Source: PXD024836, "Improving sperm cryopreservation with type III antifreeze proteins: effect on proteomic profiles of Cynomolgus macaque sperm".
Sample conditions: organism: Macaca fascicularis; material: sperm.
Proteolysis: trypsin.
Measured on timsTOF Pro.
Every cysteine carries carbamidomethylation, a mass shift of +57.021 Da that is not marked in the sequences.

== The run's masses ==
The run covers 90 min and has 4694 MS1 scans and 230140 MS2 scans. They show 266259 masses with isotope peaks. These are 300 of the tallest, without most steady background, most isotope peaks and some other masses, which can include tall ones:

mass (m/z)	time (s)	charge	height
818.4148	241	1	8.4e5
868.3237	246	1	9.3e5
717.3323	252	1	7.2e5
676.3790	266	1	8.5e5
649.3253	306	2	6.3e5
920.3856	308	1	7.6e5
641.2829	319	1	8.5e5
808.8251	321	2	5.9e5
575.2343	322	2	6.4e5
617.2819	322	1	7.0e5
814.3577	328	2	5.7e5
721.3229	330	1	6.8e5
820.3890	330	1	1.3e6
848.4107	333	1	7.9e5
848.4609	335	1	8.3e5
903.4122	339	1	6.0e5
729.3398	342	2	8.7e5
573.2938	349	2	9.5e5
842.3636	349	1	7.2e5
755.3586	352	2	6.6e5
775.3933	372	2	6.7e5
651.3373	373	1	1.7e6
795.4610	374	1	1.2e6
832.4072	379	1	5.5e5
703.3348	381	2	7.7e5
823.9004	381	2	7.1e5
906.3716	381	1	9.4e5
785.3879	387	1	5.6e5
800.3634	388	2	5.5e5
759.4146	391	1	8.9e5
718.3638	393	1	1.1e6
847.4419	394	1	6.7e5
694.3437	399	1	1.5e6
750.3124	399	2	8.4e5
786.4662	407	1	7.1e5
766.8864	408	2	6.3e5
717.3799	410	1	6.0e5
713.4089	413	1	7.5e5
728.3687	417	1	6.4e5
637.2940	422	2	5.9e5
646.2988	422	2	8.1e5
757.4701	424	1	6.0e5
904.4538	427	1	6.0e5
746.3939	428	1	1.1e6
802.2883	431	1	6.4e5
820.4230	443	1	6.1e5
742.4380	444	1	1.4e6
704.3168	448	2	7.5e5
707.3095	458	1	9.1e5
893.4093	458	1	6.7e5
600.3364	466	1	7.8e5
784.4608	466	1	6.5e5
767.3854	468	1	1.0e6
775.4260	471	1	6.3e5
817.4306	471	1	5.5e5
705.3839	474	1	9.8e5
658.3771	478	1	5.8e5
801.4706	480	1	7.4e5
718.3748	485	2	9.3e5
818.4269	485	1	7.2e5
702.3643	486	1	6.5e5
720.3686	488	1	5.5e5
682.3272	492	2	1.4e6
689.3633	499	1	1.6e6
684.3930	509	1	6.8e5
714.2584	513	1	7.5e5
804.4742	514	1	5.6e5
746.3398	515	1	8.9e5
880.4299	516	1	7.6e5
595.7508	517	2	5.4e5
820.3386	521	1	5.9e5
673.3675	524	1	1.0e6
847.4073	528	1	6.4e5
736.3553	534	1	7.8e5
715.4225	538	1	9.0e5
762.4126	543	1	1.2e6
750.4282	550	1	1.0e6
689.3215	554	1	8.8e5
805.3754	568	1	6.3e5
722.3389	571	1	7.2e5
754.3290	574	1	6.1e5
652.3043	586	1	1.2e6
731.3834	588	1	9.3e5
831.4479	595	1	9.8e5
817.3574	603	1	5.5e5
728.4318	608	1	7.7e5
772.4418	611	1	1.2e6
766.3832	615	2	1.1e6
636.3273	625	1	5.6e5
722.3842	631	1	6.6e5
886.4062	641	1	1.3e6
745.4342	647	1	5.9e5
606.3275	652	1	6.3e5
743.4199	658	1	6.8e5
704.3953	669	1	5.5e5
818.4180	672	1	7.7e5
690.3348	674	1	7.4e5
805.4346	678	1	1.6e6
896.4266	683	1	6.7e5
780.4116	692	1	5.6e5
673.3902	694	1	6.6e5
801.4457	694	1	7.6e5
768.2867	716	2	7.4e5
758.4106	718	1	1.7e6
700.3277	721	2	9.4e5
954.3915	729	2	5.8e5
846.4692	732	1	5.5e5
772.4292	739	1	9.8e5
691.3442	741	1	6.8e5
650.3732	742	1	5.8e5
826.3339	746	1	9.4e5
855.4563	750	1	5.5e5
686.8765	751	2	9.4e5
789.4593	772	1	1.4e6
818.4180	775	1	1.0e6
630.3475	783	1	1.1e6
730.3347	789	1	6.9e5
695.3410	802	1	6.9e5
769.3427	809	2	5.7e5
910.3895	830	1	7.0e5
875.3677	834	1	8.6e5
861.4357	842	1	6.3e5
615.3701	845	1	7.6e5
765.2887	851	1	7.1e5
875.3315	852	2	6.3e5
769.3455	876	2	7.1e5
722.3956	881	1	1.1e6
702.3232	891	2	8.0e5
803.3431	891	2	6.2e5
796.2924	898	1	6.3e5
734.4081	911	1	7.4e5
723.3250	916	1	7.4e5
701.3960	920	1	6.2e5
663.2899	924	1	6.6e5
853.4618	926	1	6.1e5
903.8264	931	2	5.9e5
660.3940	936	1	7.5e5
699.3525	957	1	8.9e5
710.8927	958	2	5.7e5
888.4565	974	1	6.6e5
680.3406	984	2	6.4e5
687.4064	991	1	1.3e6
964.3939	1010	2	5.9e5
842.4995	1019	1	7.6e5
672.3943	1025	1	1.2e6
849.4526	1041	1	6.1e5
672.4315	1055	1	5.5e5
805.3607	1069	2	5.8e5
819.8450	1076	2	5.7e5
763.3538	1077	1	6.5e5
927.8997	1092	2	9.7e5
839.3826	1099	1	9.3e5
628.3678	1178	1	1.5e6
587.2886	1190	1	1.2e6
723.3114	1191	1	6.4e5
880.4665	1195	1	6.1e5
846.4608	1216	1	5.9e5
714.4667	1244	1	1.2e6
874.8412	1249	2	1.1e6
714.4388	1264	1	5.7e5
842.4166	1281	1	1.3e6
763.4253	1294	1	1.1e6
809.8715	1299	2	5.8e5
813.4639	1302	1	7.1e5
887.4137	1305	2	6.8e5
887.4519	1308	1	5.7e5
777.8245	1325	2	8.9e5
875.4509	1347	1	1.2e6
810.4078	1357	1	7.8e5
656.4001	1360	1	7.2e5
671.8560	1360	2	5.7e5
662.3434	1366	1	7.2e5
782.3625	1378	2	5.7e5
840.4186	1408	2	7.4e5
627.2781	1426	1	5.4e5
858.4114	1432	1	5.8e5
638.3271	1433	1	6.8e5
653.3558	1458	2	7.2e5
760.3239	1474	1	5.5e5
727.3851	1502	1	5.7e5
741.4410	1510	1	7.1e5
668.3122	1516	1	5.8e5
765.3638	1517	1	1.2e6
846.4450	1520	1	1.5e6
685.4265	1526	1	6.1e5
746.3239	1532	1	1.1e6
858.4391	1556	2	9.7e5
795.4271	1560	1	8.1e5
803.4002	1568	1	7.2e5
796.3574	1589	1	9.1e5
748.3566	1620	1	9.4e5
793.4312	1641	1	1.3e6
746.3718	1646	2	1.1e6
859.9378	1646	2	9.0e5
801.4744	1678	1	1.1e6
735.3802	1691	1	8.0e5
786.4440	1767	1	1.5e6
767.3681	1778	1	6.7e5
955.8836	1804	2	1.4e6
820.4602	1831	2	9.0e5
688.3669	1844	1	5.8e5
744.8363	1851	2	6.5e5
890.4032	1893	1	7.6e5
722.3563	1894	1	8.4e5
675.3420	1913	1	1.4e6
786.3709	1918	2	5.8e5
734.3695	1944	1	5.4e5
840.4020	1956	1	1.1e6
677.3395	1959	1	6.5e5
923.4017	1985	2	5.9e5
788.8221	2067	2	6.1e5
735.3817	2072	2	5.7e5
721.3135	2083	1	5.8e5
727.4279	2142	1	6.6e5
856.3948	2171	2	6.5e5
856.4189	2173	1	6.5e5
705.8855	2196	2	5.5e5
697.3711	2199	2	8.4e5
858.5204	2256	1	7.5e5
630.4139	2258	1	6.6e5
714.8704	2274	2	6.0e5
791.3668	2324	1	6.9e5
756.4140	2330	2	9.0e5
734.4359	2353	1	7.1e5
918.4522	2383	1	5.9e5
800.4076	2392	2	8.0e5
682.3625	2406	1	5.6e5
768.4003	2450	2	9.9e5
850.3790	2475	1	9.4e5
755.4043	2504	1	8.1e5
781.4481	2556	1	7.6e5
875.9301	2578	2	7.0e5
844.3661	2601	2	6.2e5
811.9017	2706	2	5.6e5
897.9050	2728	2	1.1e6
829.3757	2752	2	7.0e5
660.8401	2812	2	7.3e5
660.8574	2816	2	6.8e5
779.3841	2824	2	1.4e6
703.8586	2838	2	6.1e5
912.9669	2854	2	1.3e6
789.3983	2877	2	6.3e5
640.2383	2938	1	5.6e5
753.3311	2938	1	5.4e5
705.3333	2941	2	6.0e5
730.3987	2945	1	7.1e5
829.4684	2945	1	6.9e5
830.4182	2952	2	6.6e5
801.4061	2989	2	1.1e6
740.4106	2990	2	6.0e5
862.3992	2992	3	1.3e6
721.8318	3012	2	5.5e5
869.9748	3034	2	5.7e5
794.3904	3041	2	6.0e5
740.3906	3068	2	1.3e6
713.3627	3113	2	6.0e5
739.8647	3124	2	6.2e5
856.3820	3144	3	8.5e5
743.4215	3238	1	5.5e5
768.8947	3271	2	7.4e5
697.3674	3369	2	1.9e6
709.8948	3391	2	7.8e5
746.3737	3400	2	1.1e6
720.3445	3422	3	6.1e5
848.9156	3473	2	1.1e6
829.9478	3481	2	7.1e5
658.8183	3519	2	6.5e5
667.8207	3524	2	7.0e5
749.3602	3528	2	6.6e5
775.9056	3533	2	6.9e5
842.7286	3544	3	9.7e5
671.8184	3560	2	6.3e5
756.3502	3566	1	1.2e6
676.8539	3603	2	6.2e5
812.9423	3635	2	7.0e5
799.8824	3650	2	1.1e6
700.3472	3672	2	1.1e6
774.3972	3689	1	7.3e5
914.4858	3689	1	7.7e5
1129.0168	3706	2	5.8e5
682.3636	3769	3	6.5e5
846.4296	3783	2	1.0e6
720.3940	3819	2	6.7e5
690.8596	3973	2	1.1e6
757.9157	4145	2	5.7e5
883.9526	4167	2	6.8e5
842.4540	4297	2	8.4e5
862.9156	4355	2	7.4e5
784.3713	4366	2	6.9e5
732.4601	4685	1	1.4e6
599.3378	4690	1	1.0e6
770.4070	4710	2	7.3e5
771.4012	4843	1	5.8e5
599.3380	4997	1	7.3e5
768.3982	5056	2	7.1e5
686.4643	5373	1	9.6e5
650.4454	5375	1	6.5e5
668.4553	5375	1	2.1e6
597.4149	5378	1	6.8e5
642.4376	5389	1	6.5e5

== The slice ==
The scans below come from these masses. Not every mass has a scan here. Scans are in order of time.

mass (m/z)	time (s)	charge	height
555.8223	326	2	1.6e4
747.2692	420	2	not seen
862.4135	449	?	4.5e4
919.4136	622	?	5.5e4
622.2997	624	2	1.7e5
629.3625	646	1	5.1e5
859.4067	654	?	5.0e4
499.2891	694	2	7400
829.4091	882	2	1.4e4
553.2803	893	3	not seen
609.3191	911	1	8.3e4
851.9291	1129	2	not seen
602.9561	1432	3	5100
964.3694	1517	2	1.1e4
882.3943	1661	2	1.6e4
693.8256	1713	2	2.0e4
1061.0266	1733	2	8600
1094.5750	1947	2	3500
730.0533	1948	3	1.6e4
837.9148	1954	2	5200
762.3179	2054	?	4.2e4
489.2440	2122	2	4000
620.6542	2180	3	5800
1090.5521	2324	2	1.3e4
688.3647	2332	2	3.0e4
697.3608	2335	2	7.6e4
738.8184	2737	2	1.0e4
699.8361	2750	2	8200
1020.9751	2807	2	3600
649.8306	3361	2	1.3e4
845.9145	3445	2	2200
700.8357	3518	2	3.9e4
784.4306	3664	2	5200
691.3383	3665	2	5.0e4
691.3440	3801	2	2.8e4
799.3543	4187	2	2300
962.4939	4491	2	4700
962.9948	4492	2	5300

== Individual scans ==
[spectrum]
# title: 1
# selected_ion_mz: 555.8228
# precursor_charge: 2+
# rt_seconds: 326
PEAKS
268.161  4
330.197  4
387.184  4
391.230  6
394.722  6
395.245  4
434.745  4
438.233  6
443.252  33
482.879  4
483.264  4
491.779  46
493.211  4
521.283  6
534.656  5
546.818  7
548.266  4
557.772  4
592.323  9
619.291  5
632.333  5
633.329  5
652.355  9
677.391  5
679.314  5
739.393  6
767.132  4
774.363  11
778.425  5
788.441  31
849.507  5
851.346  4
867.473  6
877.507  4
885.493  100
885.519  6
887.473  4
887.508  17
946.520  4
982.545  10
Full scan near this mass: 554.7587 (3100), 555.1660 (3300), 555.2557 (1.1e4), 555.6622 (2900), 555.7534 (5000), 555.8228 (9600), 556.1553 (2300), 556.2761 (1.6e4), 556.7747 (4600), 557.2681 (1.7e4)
Peaks accounted for:
internal-PVA	268.16
b(7)-H2O++	330.20
internal-PPPV	391.23
y(8)++	394.72
y(9)++	443.25
y(10)-NH3++	483.26
y(10)++	491.78
y(5)	521.28
p-H2O++	546.82
y(6)	592.32
b(7)	677.39
y(8)	788.44
a(9)	849.51
y(9)-H2O	867.47
b(9)	877.51
y(9)	885.49
b(10)-H2O	946.52
y(10)	982.55
Assignment: KPPPVASTVSK
How sure: 0.99
Runners-up: none

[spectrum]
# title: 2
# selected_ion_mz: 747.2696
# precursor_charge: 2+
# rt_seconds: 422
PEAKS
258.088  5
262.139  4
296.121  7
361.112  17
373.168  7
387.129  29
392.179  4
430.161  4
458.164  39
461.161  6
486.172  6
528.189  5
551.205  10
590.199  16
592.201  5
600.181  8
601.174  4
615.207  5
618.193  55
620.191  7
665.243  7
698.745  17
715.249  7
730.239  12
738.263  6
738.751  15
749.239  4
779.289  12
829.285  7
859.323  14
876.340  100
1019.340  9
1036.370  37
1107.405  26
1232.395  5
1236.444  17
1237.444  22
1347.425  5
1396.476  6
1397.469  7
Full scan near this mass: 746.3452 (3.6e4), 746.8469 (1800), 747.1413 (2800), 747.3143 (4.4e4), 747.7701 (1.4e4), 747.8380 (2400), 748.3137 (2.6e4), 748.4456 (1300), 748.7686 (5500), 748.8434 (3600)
Peaks accounted for:
b(2)	258.09
y(2)	262.14
internal-CEA	361.11
y(3)-H2O	373.17
b(3)	387.13
y(7)-NH3++	430.16
b(4)	458.16
internal-CPNN	486.17
y(4)	551.21
a(5)	590.20
b(5)-H2O	600.18
internal-PNNCE	615.21
b(5)	618.19
y(5)	665.24
y(11)++	698.75
b(6)	715.25
internal-PNNCED	730.24
p-H2O++	738.26
p-NH3++	738.75
y(6)	779.29
b(7)	829.29
y(7)	876.34
y(8)-NH3	1019.34
y(8)	1036.37
y(9)	1107.41
b(10)	1232.40
y(10)	1236.44
y(10) isotope	1237.44
b(11)	1347.43
y(11)	1396.48
y(11) isotope	1397.47
Assignment: PCEACPNNCEDK
How sure: 0.99
Runners-up: none

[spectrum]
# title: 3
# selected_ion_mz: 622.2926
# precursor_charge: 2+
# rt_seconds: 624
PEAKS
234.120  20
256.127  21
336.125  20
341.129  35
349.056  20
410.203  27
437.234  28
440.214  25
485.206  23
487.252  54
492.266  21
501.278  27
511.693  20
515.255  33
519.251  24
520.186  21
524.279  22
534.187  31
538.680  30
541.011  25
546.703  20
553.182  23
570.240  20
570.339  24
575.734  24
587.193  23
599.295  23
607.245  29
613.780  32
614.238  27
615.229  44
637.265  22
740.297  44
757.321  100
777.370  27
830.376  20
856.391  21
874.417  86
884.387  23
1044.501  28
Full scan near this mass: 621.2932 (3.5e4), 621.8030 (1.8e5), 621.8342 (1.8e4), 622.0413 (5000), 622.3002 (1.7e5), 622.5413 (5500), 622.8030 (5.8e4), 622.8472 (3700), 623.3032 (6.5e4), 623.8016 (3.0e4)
Peaks accounted for:
p-NH3++	613.78
y(7)	777.37
y(8)	874.42
Assignment: PSGQPETADVSR
How sure: 0.60
Runners-up: none

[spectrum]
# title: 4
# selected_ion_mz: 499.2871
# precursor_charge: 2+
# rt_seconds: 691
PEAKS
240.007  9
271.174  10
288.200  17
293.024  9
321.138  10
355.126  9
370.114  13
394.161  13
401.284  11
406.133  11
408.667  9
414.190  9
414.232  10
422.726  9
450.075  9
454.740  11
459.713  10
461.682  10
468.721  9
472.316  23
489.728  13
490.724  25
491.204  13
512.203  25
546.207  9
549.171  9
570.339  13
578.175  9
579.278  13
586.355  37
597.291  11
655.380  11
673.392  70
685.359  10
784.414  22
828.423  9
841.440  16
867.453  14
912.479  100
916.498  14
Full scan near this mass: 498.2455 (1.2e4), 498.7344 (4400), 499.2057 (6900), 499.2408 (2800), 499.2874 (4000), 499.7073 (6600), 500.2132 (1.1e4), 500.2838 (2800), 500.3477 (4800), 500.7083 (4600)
Peaks accounted for:
y(2)-NH3	271.17
y(2)	288.20
y(3)	401.28
y(4)	472.32
b(6)-H2O	579.28
y(5)	586.36
b(6)	597.29
y(6)-H2O	655.38
y(6)	673.39
y(7)-NH3	784.41
y(8)-NH3	867.45
Assignment: IT(-h2o)QSNAILR
How sure: 0.90
Runners-up: none

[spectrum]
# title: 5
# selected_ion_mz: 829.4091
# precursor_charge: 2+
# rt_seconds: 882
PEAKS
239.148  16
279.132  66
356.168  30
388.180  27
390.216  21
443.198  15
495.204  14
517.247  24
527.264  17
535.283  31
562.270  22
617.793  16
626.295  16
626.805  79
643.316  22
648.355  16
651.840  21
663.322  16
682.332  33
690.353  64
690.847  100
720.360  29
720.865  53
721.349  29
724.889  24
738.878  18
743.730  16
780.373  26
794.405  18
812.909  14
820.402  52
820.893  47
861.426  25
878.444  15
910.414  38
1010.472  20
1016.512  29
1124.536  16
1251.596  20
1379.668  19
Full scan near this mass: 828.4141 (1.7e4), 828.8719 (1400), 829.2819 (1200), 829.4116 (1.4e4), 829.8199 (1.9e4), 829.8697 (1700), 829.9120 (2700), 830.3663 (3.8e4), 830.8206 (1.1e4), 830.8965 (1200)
Peaks accounted for:
y(2)	279.13
b(3)	356.17
b(4)	443.20
y(4)	535.28
b(10)++	562.27
b(11)-NH3++	617.79
b(11)++	626.30
b(6)	643.32
y(5)	648.36
y(11)++	651.84
b(12)++	690.35
y(12)++	720.36
b(13)++	738.88
b(7)	780.37
p-H2O++	820.40
p-NH3++	820.89
y(7)-NH3	861.43
y(7)	878.44
b(9)	1010.47
b(11)	1251.60
Assignment: AFHSSLHETIQKPY
How sure: 0.99
Runners-up: none

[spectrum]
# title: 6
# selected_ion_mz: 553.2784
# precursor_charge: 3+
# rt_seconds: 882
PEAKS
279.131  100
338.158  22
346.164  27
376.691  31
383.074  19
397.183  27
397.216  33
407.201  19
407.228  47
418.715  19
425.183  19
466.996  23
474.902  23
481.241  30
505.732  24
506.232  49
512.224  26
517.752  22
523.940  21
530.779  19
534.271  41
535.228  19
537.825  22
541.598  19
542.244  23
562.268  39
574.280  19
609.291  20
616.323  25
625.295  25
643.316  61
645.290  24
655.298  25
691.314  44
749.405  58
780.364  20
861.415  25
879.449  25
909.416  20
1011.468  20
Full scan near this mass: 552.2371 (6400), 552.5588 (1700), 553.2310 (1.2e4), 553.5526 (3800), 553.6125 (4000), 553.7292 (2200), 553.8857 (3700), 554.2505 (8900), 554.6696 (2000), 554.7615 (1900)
Same neutral mass as scan 5, in a different charge state and at about the same time. The peaks in common include scan 5's b(6), b(7), b(10)++ and y(2).
Peaks accounted for:
y(2)	279.13
b(3)-H2O	338.16
y(3)	407.23
b(4)-H2O	425.18
b(9)++	505.73
b(5)-H2O	512.22
b(10)++	562.27
b(6)-H2O	625.30
b(6)	643.32
y(6)	749.41
b(7)	780.36
y(7)-NH3	861.42
b(8)	909.42
Assignment: AFHSSLHETIQKPY
How sure: 0.80
Runners-up: none

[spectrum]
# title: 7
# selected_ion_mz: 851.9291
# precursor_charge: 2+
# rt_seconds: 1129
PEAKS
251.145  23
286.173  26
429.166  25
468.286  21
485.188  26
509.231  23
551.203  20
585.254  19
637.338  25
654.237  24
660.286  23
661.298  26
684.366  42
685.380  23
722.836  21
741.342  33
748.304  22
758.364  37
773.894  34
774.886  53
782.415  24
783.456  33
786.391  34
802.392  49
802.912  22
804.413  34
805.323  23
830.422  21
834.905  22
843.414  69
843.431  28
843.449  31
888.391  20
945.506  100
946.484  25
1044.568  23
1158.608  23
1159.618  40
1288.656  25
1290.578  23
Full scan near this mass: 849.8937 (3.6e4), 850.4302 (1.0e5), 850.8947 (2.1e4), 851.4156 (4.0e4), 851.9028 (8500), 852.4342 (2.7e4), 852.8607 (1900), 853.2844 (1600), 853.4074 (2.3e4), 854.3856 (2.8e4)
Peaks accounted for:
y(4)	468.29
b(8)-NH3	741.34
b(8)	758.36
y(14)++	773.89
y(15)++	802.39
p-NH3++	843.43
y(8)	945.51
y(9)	1044.57
y(10)	1158.61
Assignment: VGTASENVYVNTAHLK
How sure: 0.90
Runners-up: none

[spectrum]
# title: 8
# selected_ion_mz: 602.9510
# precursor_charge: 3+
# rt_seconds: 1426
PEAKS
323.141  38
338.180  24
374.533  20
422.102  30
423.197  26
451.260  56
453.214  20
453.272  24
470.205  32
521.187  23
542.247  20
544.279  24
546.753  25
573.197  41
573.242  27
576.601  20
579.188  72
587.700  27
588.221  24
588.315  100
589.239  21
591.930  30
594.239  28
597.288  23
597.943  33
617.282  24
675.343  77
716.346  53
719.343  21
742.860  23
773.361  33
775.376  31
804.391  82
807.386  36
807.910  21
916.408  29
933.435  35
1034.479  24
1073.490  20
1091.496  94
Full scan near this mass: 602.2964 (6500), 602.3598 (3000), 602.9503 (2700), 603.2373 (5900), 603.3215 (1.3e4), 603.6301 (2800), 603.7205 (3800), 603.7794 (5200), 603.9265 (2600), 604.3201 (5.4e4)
Peaks accounted for:
b(3)	323.14
y(2)	338.18
internal-QFF	423.20
y(3)	451.26
b(4)	470.21
y(4)	588.32
p-NH3+++	597.29
b(5)	617.28
y(5)	675.34
b(6)	716.35
y(12)++	742.86
b(7)	773.36
y(6)	804.39
y(7)-NH3	916.41
y(7)	933.44
y(8)	1034.48
y(9)-H2O	1073.49
y(9)	1091.50
Assignment: GHQFFVGTEESHIYR
How sure: 0.99
Runners-up: none

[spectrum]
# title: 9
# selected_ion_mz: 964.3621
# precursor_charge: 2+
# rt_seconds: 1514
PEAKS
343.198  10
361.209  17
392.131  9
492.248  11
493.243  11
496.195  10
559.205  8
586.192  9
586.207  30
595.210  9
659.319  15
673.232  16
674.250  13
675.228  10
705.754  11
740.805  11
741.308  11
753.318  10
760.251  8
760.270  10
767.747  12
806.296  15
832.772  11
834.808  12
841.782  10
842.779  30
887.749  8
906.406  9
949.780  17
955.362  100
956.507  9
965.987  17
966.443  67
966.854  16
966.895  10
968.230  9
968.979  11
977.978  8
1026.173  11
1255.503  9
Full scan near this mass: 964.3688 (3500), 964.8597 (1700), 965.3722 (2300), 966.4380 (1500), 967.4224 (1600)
Peaks accounted for:
y(7)	906.41
p-H2O++	955.36
Assignment: SCQSGEDEEEEEDKEK
How sure: 0.60
Runners-up: none

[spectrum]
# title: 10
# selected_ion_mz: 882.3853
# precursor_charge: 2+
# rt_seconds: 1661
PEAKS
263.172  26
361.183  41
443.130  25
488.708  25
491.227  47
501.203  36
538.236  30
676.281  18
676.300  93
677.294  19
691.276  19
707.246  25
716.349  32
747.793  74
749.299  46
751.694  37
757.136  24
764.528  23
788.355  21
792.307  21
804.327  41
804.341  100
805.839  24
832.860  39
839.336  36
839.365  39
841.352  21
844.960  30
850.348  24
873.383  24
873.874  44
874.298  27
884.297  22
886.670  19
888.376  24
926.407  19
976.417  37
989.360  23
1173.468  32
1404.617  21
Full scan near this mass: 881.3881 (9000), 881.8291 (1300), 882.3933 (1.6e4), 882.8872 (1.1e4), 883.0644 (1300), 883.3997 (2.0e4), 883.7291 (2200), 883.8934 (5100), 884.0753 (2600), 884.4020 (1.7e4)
Peaks accounted for:
y(3)	361.18
y(7)++	488.71
y(5)	676.30
y(12)++	747.79
b(8)	788.36
y(13)++	804.34
y(14)++	832.86
y(6)	839.37
p-H2O++	873.38
p-NH3++	873.87
y(7)	976.42
y(9)-NH3	1173.47
Assignment: VGICGSDVHYWEEGR
How sure: 0.99
Runners-up: none

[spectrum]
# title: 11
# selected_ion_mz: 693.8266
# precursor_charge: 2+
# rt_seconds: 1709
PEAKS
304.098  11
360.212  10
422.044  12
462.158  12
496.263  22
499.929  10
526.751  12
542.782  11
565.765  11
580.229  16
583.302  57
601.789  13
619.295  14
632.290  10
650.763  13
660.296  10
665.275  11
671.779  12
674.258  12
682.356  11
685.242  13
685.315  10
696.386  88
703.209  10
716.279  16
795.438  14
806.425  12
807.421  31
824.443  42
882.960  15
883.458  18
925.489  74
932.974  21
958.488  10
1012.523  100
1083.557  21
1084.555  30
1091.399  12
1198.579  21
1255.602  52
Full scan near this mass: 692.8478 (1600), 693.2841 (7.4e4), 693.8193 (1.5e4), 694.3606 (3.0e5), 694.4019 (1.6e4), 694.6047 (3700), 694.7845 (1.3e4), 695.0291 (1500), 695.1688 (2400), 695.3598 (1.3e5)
Peaks accounted for:
b(5)	462.16
y(5)	583.30
y(12)-H2O++	619.30
p-NH3++	685.32
y(6)	696.39
y(7)-H2O	806.43
y(7)-NH3	807.42
y(7)	824.44
y(8)	925.49
y(9)	1012.52
y(10)	1083.56
y(11)	1198.58
y(12)	1255.60
Assignment: MGDASTQLSSYVK
How sure: 0.99
Runners-up: none

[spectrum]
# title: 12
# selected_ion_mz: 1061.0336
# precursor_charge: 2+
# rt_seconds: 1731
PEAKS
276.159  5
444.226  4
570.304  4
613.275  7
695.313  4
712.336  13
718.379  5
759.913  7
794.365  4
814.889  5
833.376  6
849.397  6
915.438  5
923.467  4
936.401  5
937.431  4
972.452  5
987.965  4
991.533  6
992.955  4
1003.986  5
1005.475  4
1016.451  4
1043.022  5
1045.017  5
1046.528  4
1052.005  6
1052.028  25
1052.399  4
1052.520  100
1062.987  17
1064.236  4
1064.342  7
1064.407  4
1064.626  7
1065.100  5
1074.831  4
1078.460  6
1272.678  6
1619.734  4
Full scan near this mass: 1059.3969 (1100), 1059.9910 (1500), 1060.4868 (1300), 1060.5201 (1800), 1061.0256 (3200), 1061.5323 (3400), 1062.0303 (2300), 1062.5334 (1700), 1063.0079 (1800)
Peaks accounted for:
y(2)	276.16
b(5)	613.28
b(6)-NH3	695.31
b(6)	712.34
b(7)	849.40
b(17)++	923.47
p-H2O++	1052.03
p-NH3++	1052.52
y(12)	1272.68
b(15)	1619.73
Assignment: QHFEAVHSGTPVTNNLLEK
How sure: 0.50
Runners-up: none

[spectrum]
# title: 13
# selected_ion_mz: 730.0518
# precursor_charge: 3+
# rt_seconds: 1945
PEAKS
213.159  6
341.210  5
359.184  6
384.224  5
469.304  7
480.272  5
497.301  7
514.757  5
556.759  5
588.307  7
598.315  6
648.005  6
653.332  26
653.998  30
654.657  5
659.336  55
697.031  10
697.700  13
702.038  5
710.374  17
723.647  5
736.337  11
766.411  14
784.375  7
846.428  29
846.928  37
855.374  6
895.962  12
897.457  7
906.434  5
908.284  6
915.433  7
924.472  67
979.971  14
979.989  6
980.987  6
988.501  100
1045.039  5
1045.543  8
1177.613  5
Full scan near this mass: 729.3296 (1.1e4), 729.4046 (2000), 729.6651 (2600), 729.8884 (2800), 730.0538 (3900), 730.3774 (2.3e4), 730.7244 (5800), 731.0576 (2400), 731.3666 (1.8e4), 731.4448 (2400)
Peaks accounted for:
b(2)	213.16
b(3)	341.21
b(5)-NH3	480.27
b(5)	497.30
y(11)++	588.31
y(18)+++	659.34
y(19)+++	697.03
y(14)++	766.41
y(15)++	846.43
y(15)++ isotope	846.93
y(16)++	895.96
b(17)-H2O++	906.43
y(17)++	924.47
y(18)-NH3++	979.99
y(18)++	988.50
y(19)++	1045.04
y(19)++ isotope	1045.54
Assignment: VIQGVCLSRPETTETTGVIK
How sure: 0.90
Runners-up: none

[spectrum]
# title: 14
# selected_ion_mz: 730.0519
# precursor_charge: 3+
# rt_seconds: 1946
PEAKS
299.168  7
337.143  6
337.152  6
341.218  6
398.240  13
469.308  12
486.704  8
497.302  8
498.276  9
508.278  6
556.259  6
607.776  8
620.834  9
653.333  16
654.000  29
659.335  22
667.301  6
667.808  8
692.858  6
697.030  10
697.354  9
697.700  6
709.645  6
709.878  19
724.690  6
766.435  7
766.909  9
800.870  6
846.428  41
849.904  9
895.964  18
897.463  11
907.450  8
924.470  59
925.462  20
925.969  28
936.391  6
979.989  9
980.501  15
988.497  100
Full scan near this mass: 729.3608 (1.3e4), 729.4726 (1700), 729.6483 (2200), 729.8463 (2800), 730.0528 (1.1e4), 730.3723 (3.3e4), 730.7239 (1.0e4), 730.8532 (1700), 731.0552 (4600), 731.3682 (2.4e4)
The same precursor as scan 13 and at about the same time. The peaks in common include that scan's b(3), b(5), y(15)++, y(16)++, y(17)++, y(18)++, y(18)+++ and y(19)+++.
Peaks accounted for:
internal-IQG	299.17
b(3)	341.22
b(4)	398.24
a(5)	469.31
b(5)	497.30
b(9)-H2O++	498.28
y(18)+++	659.34
y(19)+++	697.03
y(13)++	709.88
y(14)++	766.44
y(15)++	846.43
y(16)++	895.96
y(17)++	924.47
y(18)-NH3++	979.99
y(18)++	988.50
Assignment: VIQGVCLSRPETTETTGVIK
How sure: 0.90
Runners-up: none

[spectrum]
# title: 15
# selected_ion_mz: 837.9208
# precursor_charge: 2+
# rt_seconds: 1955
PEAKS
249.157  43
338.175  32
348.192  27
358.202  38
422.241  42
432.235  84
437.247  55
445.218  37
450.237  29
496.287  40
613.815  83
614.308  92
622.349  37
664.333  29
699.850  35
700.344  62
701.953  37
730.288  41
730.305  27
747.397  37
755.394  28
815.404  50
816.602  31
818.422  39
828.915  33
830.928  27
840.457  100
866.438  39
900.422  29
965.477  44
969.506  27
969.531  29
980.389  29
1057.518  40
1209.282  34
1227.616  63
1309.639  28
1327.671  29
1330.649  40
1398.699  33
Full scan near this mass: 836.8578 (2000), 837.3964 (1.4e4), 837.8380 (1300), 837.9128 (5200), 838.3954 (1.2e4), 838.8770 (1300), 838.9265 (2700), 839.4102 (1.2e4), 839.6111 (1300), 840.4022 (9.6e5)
Peaks accounted for:
a(2)	249.16
b(3)	348.19
internal-LHSV	437.25
y(11)++	613.82
y(12)++	664.33
y(13)++	699.85
y(14)-H2O++	747.40
y(7)	755.39
p-H2O++	828.92
y(9)	969.53
b(9)	1057.52
y(12)-H2O	1309.64
y(12)	1327.67
y(13)	1398.70
Assignment: YLATPCTLHSVIDGK
How sure: 0.90
Runners-up: none

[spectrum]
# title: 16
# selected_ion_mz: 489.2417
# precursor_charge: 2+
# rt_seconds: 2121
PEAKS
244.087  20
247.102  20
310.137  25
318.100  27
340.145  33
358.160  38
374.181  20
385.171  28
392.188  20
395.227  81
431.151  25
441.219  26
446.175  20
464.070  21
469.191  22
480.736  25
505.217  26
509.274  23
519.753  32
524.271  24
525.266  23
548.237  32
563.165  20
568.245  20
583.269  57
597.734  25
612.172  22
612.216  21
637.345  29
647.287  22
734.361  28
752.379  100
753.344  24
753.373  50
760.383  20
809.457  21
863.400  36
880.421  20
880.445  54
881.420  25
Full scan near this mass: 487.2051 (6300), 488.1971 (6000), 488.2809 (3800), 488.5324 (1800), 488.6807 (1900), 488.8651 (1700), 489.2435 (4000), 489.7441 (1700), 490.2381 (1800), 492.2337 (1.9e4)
Peaks accounted for:
internal-DLE	358.16
y(3)	395.23
p-NH3++	480.74
y(4)	524.27
b(5)	583.27
y(5)	637.35
y(6)-H2O	734.36
y(6)	752.38
y(7)-NH3	863.40
y(7)	880.45
Assignment: PQDLEFTK
How sure: 0.90
Runners-up: none

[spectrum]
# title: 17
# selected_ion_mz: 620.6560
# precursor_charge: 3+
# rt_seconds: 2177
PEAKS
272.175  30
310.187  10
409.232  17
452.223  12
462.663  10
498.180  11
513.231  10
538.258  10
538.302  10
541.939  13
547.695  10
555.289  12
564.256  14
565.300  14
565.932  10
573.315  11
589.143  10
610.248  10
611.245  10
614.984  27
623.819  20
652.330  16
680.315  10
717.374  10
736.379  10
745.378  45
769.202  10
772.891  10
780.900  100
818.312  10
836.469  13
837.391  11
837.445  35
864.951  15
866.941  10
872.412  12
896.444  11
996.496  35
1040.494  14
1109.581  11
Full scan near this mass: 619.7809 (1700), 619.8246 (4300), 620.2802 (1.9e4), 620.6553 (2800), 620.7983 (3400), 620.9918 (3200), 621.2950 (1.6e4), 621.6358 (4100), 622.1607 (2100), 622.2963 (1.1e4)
Peaks accounted for:
y(2)	272.18
y(3)	409.23
y(10)++	555.29
p-NH3+++	614.98
y(11)++	623.82
y(12)++	652.33
b(14)-H2O++	717.37
y(14)-H2O++	736.38
y(14)++	745.38
y(15)++	780.90
y(8)	836.47
y(16)++	837.45
y(9)	996.50
y(10)	1109.58
Assignment: WLASVGHICGGSLIHPR
How sure: 0.99
Runners-up: none

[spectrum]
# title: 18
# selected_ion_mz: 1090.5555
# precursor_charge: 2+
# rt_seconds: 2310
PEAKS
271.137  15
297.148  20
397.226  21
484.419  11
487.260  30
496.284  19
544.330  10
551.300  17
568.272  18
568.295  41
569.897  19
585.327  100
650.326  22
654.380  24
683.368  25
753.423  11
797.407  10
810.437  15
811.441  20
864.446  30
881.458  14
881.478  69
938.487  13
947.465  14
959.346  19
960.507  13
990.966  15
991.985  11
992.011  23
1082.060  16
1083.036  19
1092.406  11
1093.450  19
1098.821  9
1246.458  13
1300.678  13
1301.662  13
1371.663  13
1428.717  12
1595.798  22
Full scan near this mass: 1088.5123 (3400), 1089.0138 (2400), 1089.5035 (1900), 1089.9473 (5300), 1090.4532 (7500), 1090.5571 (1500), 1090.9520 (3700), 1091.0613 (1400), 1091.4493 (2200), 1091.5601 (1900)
Peaks accounted for:
b(5)-H2O	496.28
b(6)-NH3	568.30
b(6)	585.33
y(11)++	650.33
b(8)	753.42
b(9)	810.44
b(10)-NH3	864.45
b(10)	881.48
b(11)-H2O	960.51
p-NH3++	1082.06
b(14)	1300.68
b(15)	1428.72
y(15)	1595.80
Assignment: (carb)-VKATAAPAGAPPQPQDLEFTK
How sure: 0.35
Runners-up: none

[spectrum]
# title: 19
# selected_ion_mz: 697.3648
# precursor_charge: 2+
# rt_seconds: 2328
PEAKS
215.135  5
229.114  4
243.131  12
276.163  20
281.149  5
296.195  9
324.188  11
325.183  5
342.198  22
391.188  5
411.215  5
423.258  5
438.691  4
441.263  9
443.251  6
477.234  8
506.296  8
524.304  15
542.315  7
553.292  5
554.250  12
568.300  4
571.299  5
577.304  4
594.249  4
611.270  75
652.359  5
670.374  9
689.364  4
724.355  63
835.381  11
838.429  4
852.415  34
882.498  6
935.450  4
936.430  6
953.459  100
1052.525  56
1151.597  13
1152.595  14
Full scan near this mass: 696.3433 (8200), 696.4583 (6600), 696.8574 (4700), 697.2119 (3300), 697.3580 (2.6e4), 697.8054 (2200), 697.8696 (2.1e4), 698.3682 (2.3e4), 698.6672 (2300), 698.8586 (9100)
Peaks accounted for:
a(2)	215.14
b(2)	243.13
y(2)	276.16
b(3)-H2O	324.19
b(3)	342.20
y(3)	391.19
b(4)-H2O	423.26
b(4)	441.26
y(8)++	477.23
b(5)-H2O	524.30
b(5)	542.32
y(4)	554.25
y(5)-NH3	594.25
y(5)	611.27
b(6)-H2O	652.36
b(6)	670.37
y(6)	724.36
y(7)-NH3	835.38
y(7)	852.42
y(8)-H2O	935.45
y(8)-NH3	936.43
y(8)	953.46
y(9)	1052.53
y(10)	1151.60
y(10) isotope	1152.60
Assignment: ELVVTQLGYDTR
How sure: 0.99
Runners-up: none

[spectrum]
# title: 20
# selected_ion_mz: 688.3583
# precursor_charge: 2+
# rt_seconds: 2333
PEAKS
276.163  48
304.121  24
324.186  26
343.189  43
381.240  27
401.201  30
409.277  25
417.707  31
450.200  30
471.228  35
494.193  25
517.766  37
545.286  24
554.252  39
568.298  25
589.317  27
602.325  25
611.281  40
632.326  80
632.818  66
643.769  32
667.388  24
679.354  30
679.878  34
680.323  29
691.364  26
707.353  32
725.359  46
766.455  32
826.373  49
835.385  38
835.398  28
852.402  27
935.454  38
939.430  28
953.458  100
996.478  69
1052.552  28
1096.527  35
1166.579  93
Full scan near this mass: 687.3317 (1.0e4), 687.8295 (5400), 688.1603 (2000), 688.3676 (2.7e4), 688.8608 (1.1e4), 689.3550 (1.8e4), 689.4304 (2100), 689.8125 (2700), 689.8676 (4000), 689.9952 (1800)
Peaks accounted for:
y(2)	276.16
b(3)	324.19
y(7)-H2O++	417.71
y(9)-H2O++	517.77
y(4)	554.25
y(5)	611.28
p-H2O++	679.35
y(7)-NH3	835.40
y(7)	852.40
y(8)-H2O	935.45
y(8)	953.46
y(9)	1052.55
Assignment: (pyro)-ELVVTQLGYDTR
How sure: 0.35
Runners-up: none

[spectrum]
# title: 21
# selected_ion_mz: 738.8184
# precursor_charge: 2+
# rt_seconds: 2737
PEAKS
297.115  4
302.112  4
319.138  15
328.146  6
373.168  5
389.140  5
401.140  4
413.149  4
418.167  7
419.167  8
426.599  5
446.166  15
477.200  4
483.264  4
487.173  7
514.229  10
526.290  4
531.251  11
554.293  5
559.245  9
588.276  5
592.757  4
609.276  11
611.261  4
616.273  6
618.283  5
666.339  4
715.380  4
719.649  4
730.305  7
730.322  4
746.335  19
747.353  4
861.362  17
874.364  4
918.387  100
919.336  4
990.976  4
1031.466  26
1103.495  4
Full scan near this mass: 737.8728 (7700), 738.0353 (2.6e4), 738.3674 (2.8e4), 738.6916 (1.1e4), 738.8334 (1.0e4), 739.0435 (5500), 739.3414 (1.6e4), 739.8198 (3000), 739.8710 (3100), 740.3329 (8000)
Peaks accounted for:
internal-DW	302.11
y(2)	319.14
internal-SDW	389.14
a(4)	418.17
b(4)	446.17
a(5)	531.25
b(5)	559.25
a(6)	588.28
y(10)++	609.28
b(6)	616.27
y(5)	618.28
p-NH3++	730.31
y(6)	746.34
y(7)	861.36
y(8)	918.39
y(9)	1031.47
Assignment: GSDWLGDQDAIHY
How sure: 0.99
Runners-up: none

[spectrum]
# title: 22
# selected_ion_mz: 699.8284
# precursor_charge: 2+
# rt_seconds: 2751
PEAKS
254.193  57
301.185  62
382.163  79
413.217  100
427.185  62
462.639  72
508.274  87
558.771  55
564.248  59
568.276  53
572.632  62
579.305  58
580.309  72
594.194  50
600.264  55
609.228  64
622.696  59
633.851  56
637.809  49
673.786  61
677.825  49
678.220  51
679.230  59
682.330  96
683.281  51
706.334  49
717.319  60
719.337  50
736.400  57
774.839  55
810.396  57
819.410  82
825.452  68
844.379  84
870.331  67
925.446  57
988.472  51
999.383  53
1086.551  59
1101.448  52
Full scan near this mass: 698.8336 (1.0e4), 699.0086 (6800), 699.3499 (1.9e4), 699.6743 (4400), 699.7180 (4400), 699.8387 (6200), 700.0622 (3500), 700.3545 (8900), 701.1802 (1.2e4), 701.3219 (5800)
Peaks accounted for:
y(4)	508.27
y(5)	579.31
y(7)	825.45
Assignment: TVM(ox)EN(-nh3)FVAFVDK
How sure: 0.35
Runners-up: none

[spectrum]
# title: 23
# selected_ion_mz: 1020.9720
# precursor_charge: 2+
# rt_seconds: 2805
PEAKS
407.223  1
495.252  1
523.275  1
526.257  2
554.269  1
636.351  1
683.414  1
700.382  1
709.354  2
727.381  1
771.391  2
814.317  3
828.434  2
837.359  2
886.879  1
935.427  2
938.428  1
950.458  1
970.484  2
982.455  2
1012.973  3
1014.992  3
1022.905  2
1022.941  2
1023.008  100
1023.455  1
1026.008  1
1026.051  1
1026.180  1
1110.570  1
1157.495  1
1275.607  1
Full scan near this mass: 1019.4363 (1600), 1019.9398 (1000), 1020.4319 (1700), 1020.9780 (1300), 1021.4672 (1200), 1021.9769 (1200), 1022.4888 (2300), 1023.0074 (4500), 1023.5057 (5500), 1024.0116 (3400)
Peaks accounted for:
y(3)	407.22
b(7)-NH3	709.35
b(10)-NH3	982.46
y(10)	1157.50
Assignment: GVLVGNWTGDYQDGTAPYK
How sure: 0.50
Runners-up: none

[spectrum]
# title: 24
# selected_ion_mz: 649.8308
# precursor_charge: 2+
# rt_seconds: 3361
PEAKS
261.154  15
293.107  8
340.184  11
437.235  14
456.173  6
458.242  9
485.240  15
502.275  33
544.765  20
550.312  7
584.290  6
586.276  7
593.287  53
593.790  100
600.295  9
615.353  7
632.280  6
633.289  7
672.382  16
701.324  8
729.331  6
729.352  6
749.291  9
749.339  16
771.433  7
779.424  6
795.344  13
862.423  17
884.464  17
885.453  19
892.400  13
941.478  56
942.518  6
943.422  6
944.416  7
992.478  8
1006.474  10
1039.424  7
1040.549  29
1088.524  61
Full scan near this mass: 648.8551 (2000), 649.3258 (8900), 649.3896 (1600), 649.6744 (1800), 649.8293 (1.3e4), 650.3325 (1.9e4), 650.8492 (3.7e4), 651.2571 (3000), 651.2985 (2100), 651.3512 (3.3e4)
Peaks accounted for:
internal-PEL	340.18
b(4)	437.24
internal-YEY	456.17
y(8)++	544.77
b(5)	550.31
y(9)-H2O++	584.29
y(4)	586.28
y(9)++	593.29
internal-PPELY	600.30
internal-PELYE	632.28
internal-PPELYE	729.33
y(5)	749.34
internal-PELYEY	795.34
y(6)	862.42
y(8)	1088.52
Assignment: LPPELYEYFK
How sure: 0.99
Runners-up: none

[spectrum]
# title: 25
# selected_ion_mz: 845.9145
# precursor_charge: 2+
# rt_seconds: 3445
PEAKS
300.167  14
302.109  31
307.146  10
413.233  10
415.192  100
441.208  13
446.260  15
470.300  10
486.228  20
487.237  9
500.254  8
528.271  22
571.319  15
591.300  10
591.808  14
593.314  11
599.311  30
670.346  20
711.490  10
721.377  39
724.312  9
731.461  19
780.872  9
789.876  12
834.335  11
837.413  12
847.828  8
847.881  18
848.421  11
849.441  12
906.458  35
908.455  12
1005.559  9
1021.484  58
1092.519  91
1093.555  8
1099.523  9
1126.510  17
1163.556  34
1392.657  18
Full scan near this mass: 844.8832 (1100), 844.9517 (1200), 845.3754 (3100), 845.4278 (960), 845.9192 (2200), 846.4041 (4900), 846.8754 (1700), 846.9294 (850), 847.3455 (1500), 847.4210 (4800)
Peaks accounted for:
b(2)	300.17
internal-WD	302.11
b(3)	415.19
y(4)	446.26
internal-WDLA	486.23
b(4)	528.27
a(5)	571.32
b(5)	599.31
b(6)	670.35
y(6)	721.38
y(7)	849.44
y(8)	906.46
y(9)	1021.48
y(10)	1092.52
y(11)	1163.56
Assignment: LWDLAADGQQFGEIK
How sure: 0.99
Runners-up: none

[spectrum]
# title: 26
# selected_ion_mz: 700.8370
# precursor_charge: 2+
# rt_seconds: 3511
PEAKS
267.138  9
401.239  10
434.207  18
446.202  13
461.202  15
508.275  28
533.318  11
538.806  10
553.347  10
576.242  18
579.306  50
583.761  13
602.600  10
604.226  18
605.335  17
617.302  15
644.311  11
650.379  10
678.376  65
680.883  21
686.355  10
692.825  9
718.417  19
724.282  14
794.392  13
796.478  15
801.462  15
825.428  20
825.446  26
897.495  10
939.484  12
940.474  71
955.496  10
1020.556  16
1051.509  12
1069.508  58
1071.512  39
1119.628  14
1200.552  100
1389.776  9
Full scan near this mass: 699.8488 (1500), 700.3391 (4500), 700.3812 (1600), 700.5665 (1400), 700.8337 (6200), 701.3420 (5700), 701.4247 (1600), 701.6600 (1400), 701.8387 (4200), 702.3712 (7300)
Peaks accounted for:
b(4)	461.20
y(4)	508.28
b(5)	576.24
y(5)	579.31
y(6)	678.38
y(7)	825.45
y(8)	940.47
y(9)-H2O	1051.51
y(9)	1069.51
y(10)	1200.55
Assignment: TVMEN(deam)FVAFVDK
How sure: 0.99
Runners-up: none

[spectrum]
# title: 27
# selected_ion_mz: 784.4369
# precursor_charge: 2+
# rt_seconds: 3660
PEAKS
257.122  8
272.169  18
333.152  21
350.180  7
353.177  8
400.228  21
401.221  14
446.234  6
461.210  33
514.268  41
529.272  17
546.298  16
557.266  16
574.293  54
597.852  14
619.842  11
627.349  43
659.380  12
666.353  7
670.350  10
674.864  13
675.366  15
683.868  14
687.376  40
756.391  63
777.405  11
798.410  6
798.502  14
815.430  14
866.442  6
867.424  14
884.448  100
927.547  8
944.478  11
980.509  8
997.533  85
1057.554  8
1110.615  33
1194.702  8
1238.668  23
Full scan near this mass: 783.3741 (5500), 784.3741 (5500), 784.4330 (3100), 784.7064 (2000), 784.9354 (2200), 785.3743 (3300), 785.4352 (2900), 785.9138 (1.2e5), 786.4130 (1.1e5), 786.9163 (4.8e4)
Peaks accounted for:
y(11)++	597.85
y(7)	798.50
b(8)	867.42
y(8)	927.55
b(9)	980.51
y(11)	1194.70
Assignment: LMEPAVEPLTQVLK
How sure: 0.85
Runners-up: none
Further peaks fit a co-eluting peptide: LGGGSSRPTALLGQPR, 2+, precursor 783.94. Ions: y(2) 272.17, y(3) 400.23, b(10) 884.45, b(11) 997.53, b(12) 1110.62

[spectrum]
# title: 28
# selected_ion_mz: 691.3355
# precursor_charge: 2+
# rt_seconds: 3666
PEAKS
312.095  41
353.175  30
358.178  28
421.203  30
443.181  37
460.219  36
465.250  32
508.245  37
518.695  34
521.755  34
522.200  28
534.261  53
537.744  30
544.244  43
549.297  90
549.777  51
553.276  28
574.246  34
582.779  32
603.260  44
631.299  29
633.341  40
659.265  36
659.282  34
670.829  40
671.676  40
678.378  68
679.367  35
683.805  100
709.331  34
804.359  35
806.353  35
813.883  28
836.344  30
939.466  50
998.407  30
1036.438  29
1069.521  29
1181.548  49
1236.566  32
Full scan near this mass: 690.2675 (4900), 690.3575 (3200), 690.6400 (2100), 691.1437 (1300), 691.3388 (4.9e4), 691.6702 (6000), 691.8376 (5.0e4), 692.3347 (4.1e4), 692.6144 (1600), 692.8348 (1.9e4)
Peaks accounted for: nothing assigned
Assignment: none found

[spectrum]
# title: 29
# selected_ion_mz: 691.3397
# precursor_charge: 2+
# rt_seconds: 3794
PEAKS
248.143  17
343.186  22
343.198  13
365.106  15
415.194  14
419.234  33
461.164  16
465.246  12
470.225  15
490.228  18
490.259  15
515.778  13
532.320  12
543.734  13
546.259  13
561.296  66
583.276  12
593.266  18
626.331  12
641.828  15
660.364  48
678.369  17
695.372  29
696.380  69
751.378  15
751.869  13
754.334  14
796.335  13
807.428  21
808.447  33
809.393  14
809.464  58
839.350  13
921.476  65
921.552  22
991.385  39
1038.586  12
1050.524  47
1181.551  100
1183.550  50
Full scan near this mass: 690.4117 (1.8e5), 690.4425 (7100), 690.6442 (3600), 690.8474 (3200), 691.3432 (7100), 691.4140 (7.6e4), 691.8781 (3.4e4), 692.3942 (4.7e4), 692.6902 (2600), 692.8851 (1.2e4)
Compared with scan 26, the neutral mass is about 18.99 Da lighter. Moved by the same mass: that scan's y(8) to 921.48, y(9) to 1050.52, y(10) to 1181.55.
Peaks accounted for:
y(3)	343.20
internal-AFVD(-h2o)	415.19
internal-FVAF	465.25
internal-ENFV	490.23
y(4)	490.26
y(5)	561.30
y(6)	660.36
y(7)	807.43
y(8)	921.48
y(9)	1050.52
y(10)	1181.55
Assignment: TVMENFVAFVD(-h2o)K
How sure: 0.85
Runners-up: none

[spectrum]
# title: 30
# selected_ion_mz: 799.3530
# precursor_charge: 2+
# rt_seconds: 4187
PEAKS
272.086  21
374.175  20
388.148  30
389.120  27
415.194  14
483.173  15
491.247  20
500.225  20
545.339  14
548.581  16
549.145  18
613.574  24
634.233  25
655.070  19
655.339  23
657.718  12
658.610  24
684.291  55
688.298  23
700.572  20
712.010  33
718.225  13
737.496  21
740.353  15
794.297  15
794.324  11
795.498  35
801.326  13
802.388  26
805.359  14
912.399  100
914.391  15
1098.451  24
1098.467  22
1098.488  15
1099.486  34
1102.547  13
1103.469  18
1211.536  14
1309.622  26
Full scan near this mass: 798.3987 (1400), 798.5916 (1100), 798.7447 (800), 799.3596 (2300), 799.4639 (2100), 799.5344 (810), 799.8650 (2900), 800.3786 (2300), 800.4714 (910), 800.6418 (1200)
Peaks accounted for:
b(3)-H2O	272.09
internal-IWD	415.19
b(5)	500.23
y(4)	684.29
b(7)	801.33
y(6)	912.40
y(7)	1098.49
Assignment: SSDPIWDLYCWR
How sure: 0.90
Runners-up: none

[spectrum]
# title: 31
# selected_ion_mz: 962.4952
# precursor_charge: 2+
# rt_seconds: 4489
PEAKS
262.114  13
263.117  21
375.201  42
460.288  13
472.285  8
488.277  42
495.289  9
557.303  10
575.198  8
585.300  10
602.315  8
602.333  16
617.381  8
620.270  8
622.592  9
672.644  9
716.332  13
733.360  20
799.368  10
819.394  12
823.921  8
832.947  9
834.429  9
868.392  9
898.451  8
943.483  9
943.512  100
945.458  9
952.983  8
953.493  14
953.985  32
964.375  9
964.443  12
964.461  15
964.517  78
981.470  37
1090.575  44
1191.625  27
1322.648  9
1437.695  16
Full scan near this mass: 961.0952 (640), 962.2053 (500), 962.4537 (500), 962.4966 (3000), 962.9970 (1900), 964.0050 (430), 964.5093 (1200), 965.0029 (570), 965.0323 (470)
Peaks accounted for:
b(2)	262.11
b(3)	375.20
a(4)	460.29
b(4)	488.28
b(5)-NH3	585.30
b(5)	602.33
b(6)-NH3	716.33
b(6)	733.36
b(7)	834.43
y(8)	943.51
p-H2O++	953.49
p-NH3++	953.99
b(8)-NH3	964.46
b(8)	981.47
y(9)	1090.58
y(10)	1191.63
y(11)	1322.65
Assignment: FNIINMTFPTESQIIR
How sure: 0.90
Runners-up: none

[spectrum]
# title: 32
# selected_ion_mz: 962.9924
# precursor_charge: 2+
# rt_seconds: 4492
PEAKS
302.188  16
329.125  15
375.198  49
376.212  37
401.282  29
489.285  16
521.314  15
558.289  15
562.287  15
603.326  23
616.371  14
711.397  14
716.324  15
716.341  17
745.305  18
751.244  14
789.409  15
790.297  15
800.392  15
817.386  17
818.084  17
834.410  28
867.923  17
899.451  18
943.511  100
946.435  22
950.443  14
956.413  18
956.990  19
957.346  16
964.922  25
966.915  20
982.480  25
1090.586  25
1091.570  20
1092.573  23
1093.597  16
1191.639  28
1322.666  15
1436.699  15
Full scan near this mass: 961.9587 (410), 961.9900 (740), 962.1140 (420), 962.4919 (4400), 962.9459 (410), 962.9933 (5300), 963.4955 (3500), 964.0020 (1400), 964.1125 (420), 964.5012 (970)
Peaks accounted for:
b(3)	375.20
y(3)	401.28
y(5)	616.37
b(6)-NH3	716.34
b(7)-NH3	817.39
b(7)	834.41
y(8)	943.51
y(9)	1090.59
y(11)	1322.67
y(12)	1436.70
Assignment: FNIINMTFPTESQIIR picked at isotope +1
How sure: 0.90
Runners-up: none

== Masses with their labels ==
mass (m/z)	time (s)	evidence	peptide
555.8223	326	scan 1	KPPPVASTVSK
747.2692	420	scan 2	PCEACPNNCEDK
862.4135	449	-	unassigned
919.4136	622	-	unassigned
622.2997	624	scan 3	PSGQPETADVSR (uncertain)
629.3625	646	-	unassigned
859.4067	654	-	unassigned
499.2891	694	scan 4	IT(-h2o)QSNAILR
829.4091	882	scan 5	AFHSSLHETIQKPY
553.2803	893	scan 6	AFHSSLHETIQKPY (uncertain)
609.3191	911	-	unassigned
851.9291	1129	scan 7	VGTASENVYVNTAHLK
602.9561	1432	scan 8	GHQFFVGTEESHIYR
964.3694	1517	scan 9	SCQSGEDEEEEEDKEK (uncertain)
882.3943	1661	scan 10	VGICGSDVHYWEEGR
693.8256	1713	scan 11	MGDASTQLSSYVK
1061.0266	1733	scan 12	QHFEAVHSGTPVTNNLLEK (only a guess)
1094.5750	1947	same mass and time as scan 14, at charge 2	VIQGVCLSRPETTETTGVIK
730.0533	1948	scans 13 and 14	VIQGVCLSRPETTETTGVIK
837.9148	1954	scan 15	YLATPCTLHSVIDGK
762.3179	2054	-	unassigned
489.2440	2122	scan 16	PQDLEFTK
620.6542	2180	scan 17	WLASVGHICGGSLIHPR
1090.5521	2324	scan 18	(carb)-VKATAAPAGAPPQPQDLEFTK (only a guess)
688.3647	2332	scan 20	(pyro)-ELVVTQLGYDTR (only a guess)
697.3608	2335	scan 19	ELVVTQLGYDTR
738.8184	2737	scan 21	GSDWLGDQDAIHY
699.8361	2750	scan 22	TVM(ox)EN(-nh3)FVAFVDK (only a guess)
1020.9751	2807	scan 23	GVLVGNWTGDYQDGTAPYK (uncertain)
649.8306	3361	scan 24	LPPELYEYFK
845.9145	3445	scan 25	LWDLAADGQQFGEIK
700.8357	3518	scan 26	TVMEN(deam)FVAFVDK
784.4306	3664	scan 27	LMEPAVEPLTQVLK
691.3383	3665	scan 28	unassigned
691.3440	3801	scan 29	TVMENFVAFVD(-h2o)K
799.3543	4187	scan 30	SSDPIWDLYCWR
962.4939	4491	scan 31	FNIINMTFPTESQIIR
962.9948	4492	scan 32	FNIINMTFPTESQIIR picked at isotope +1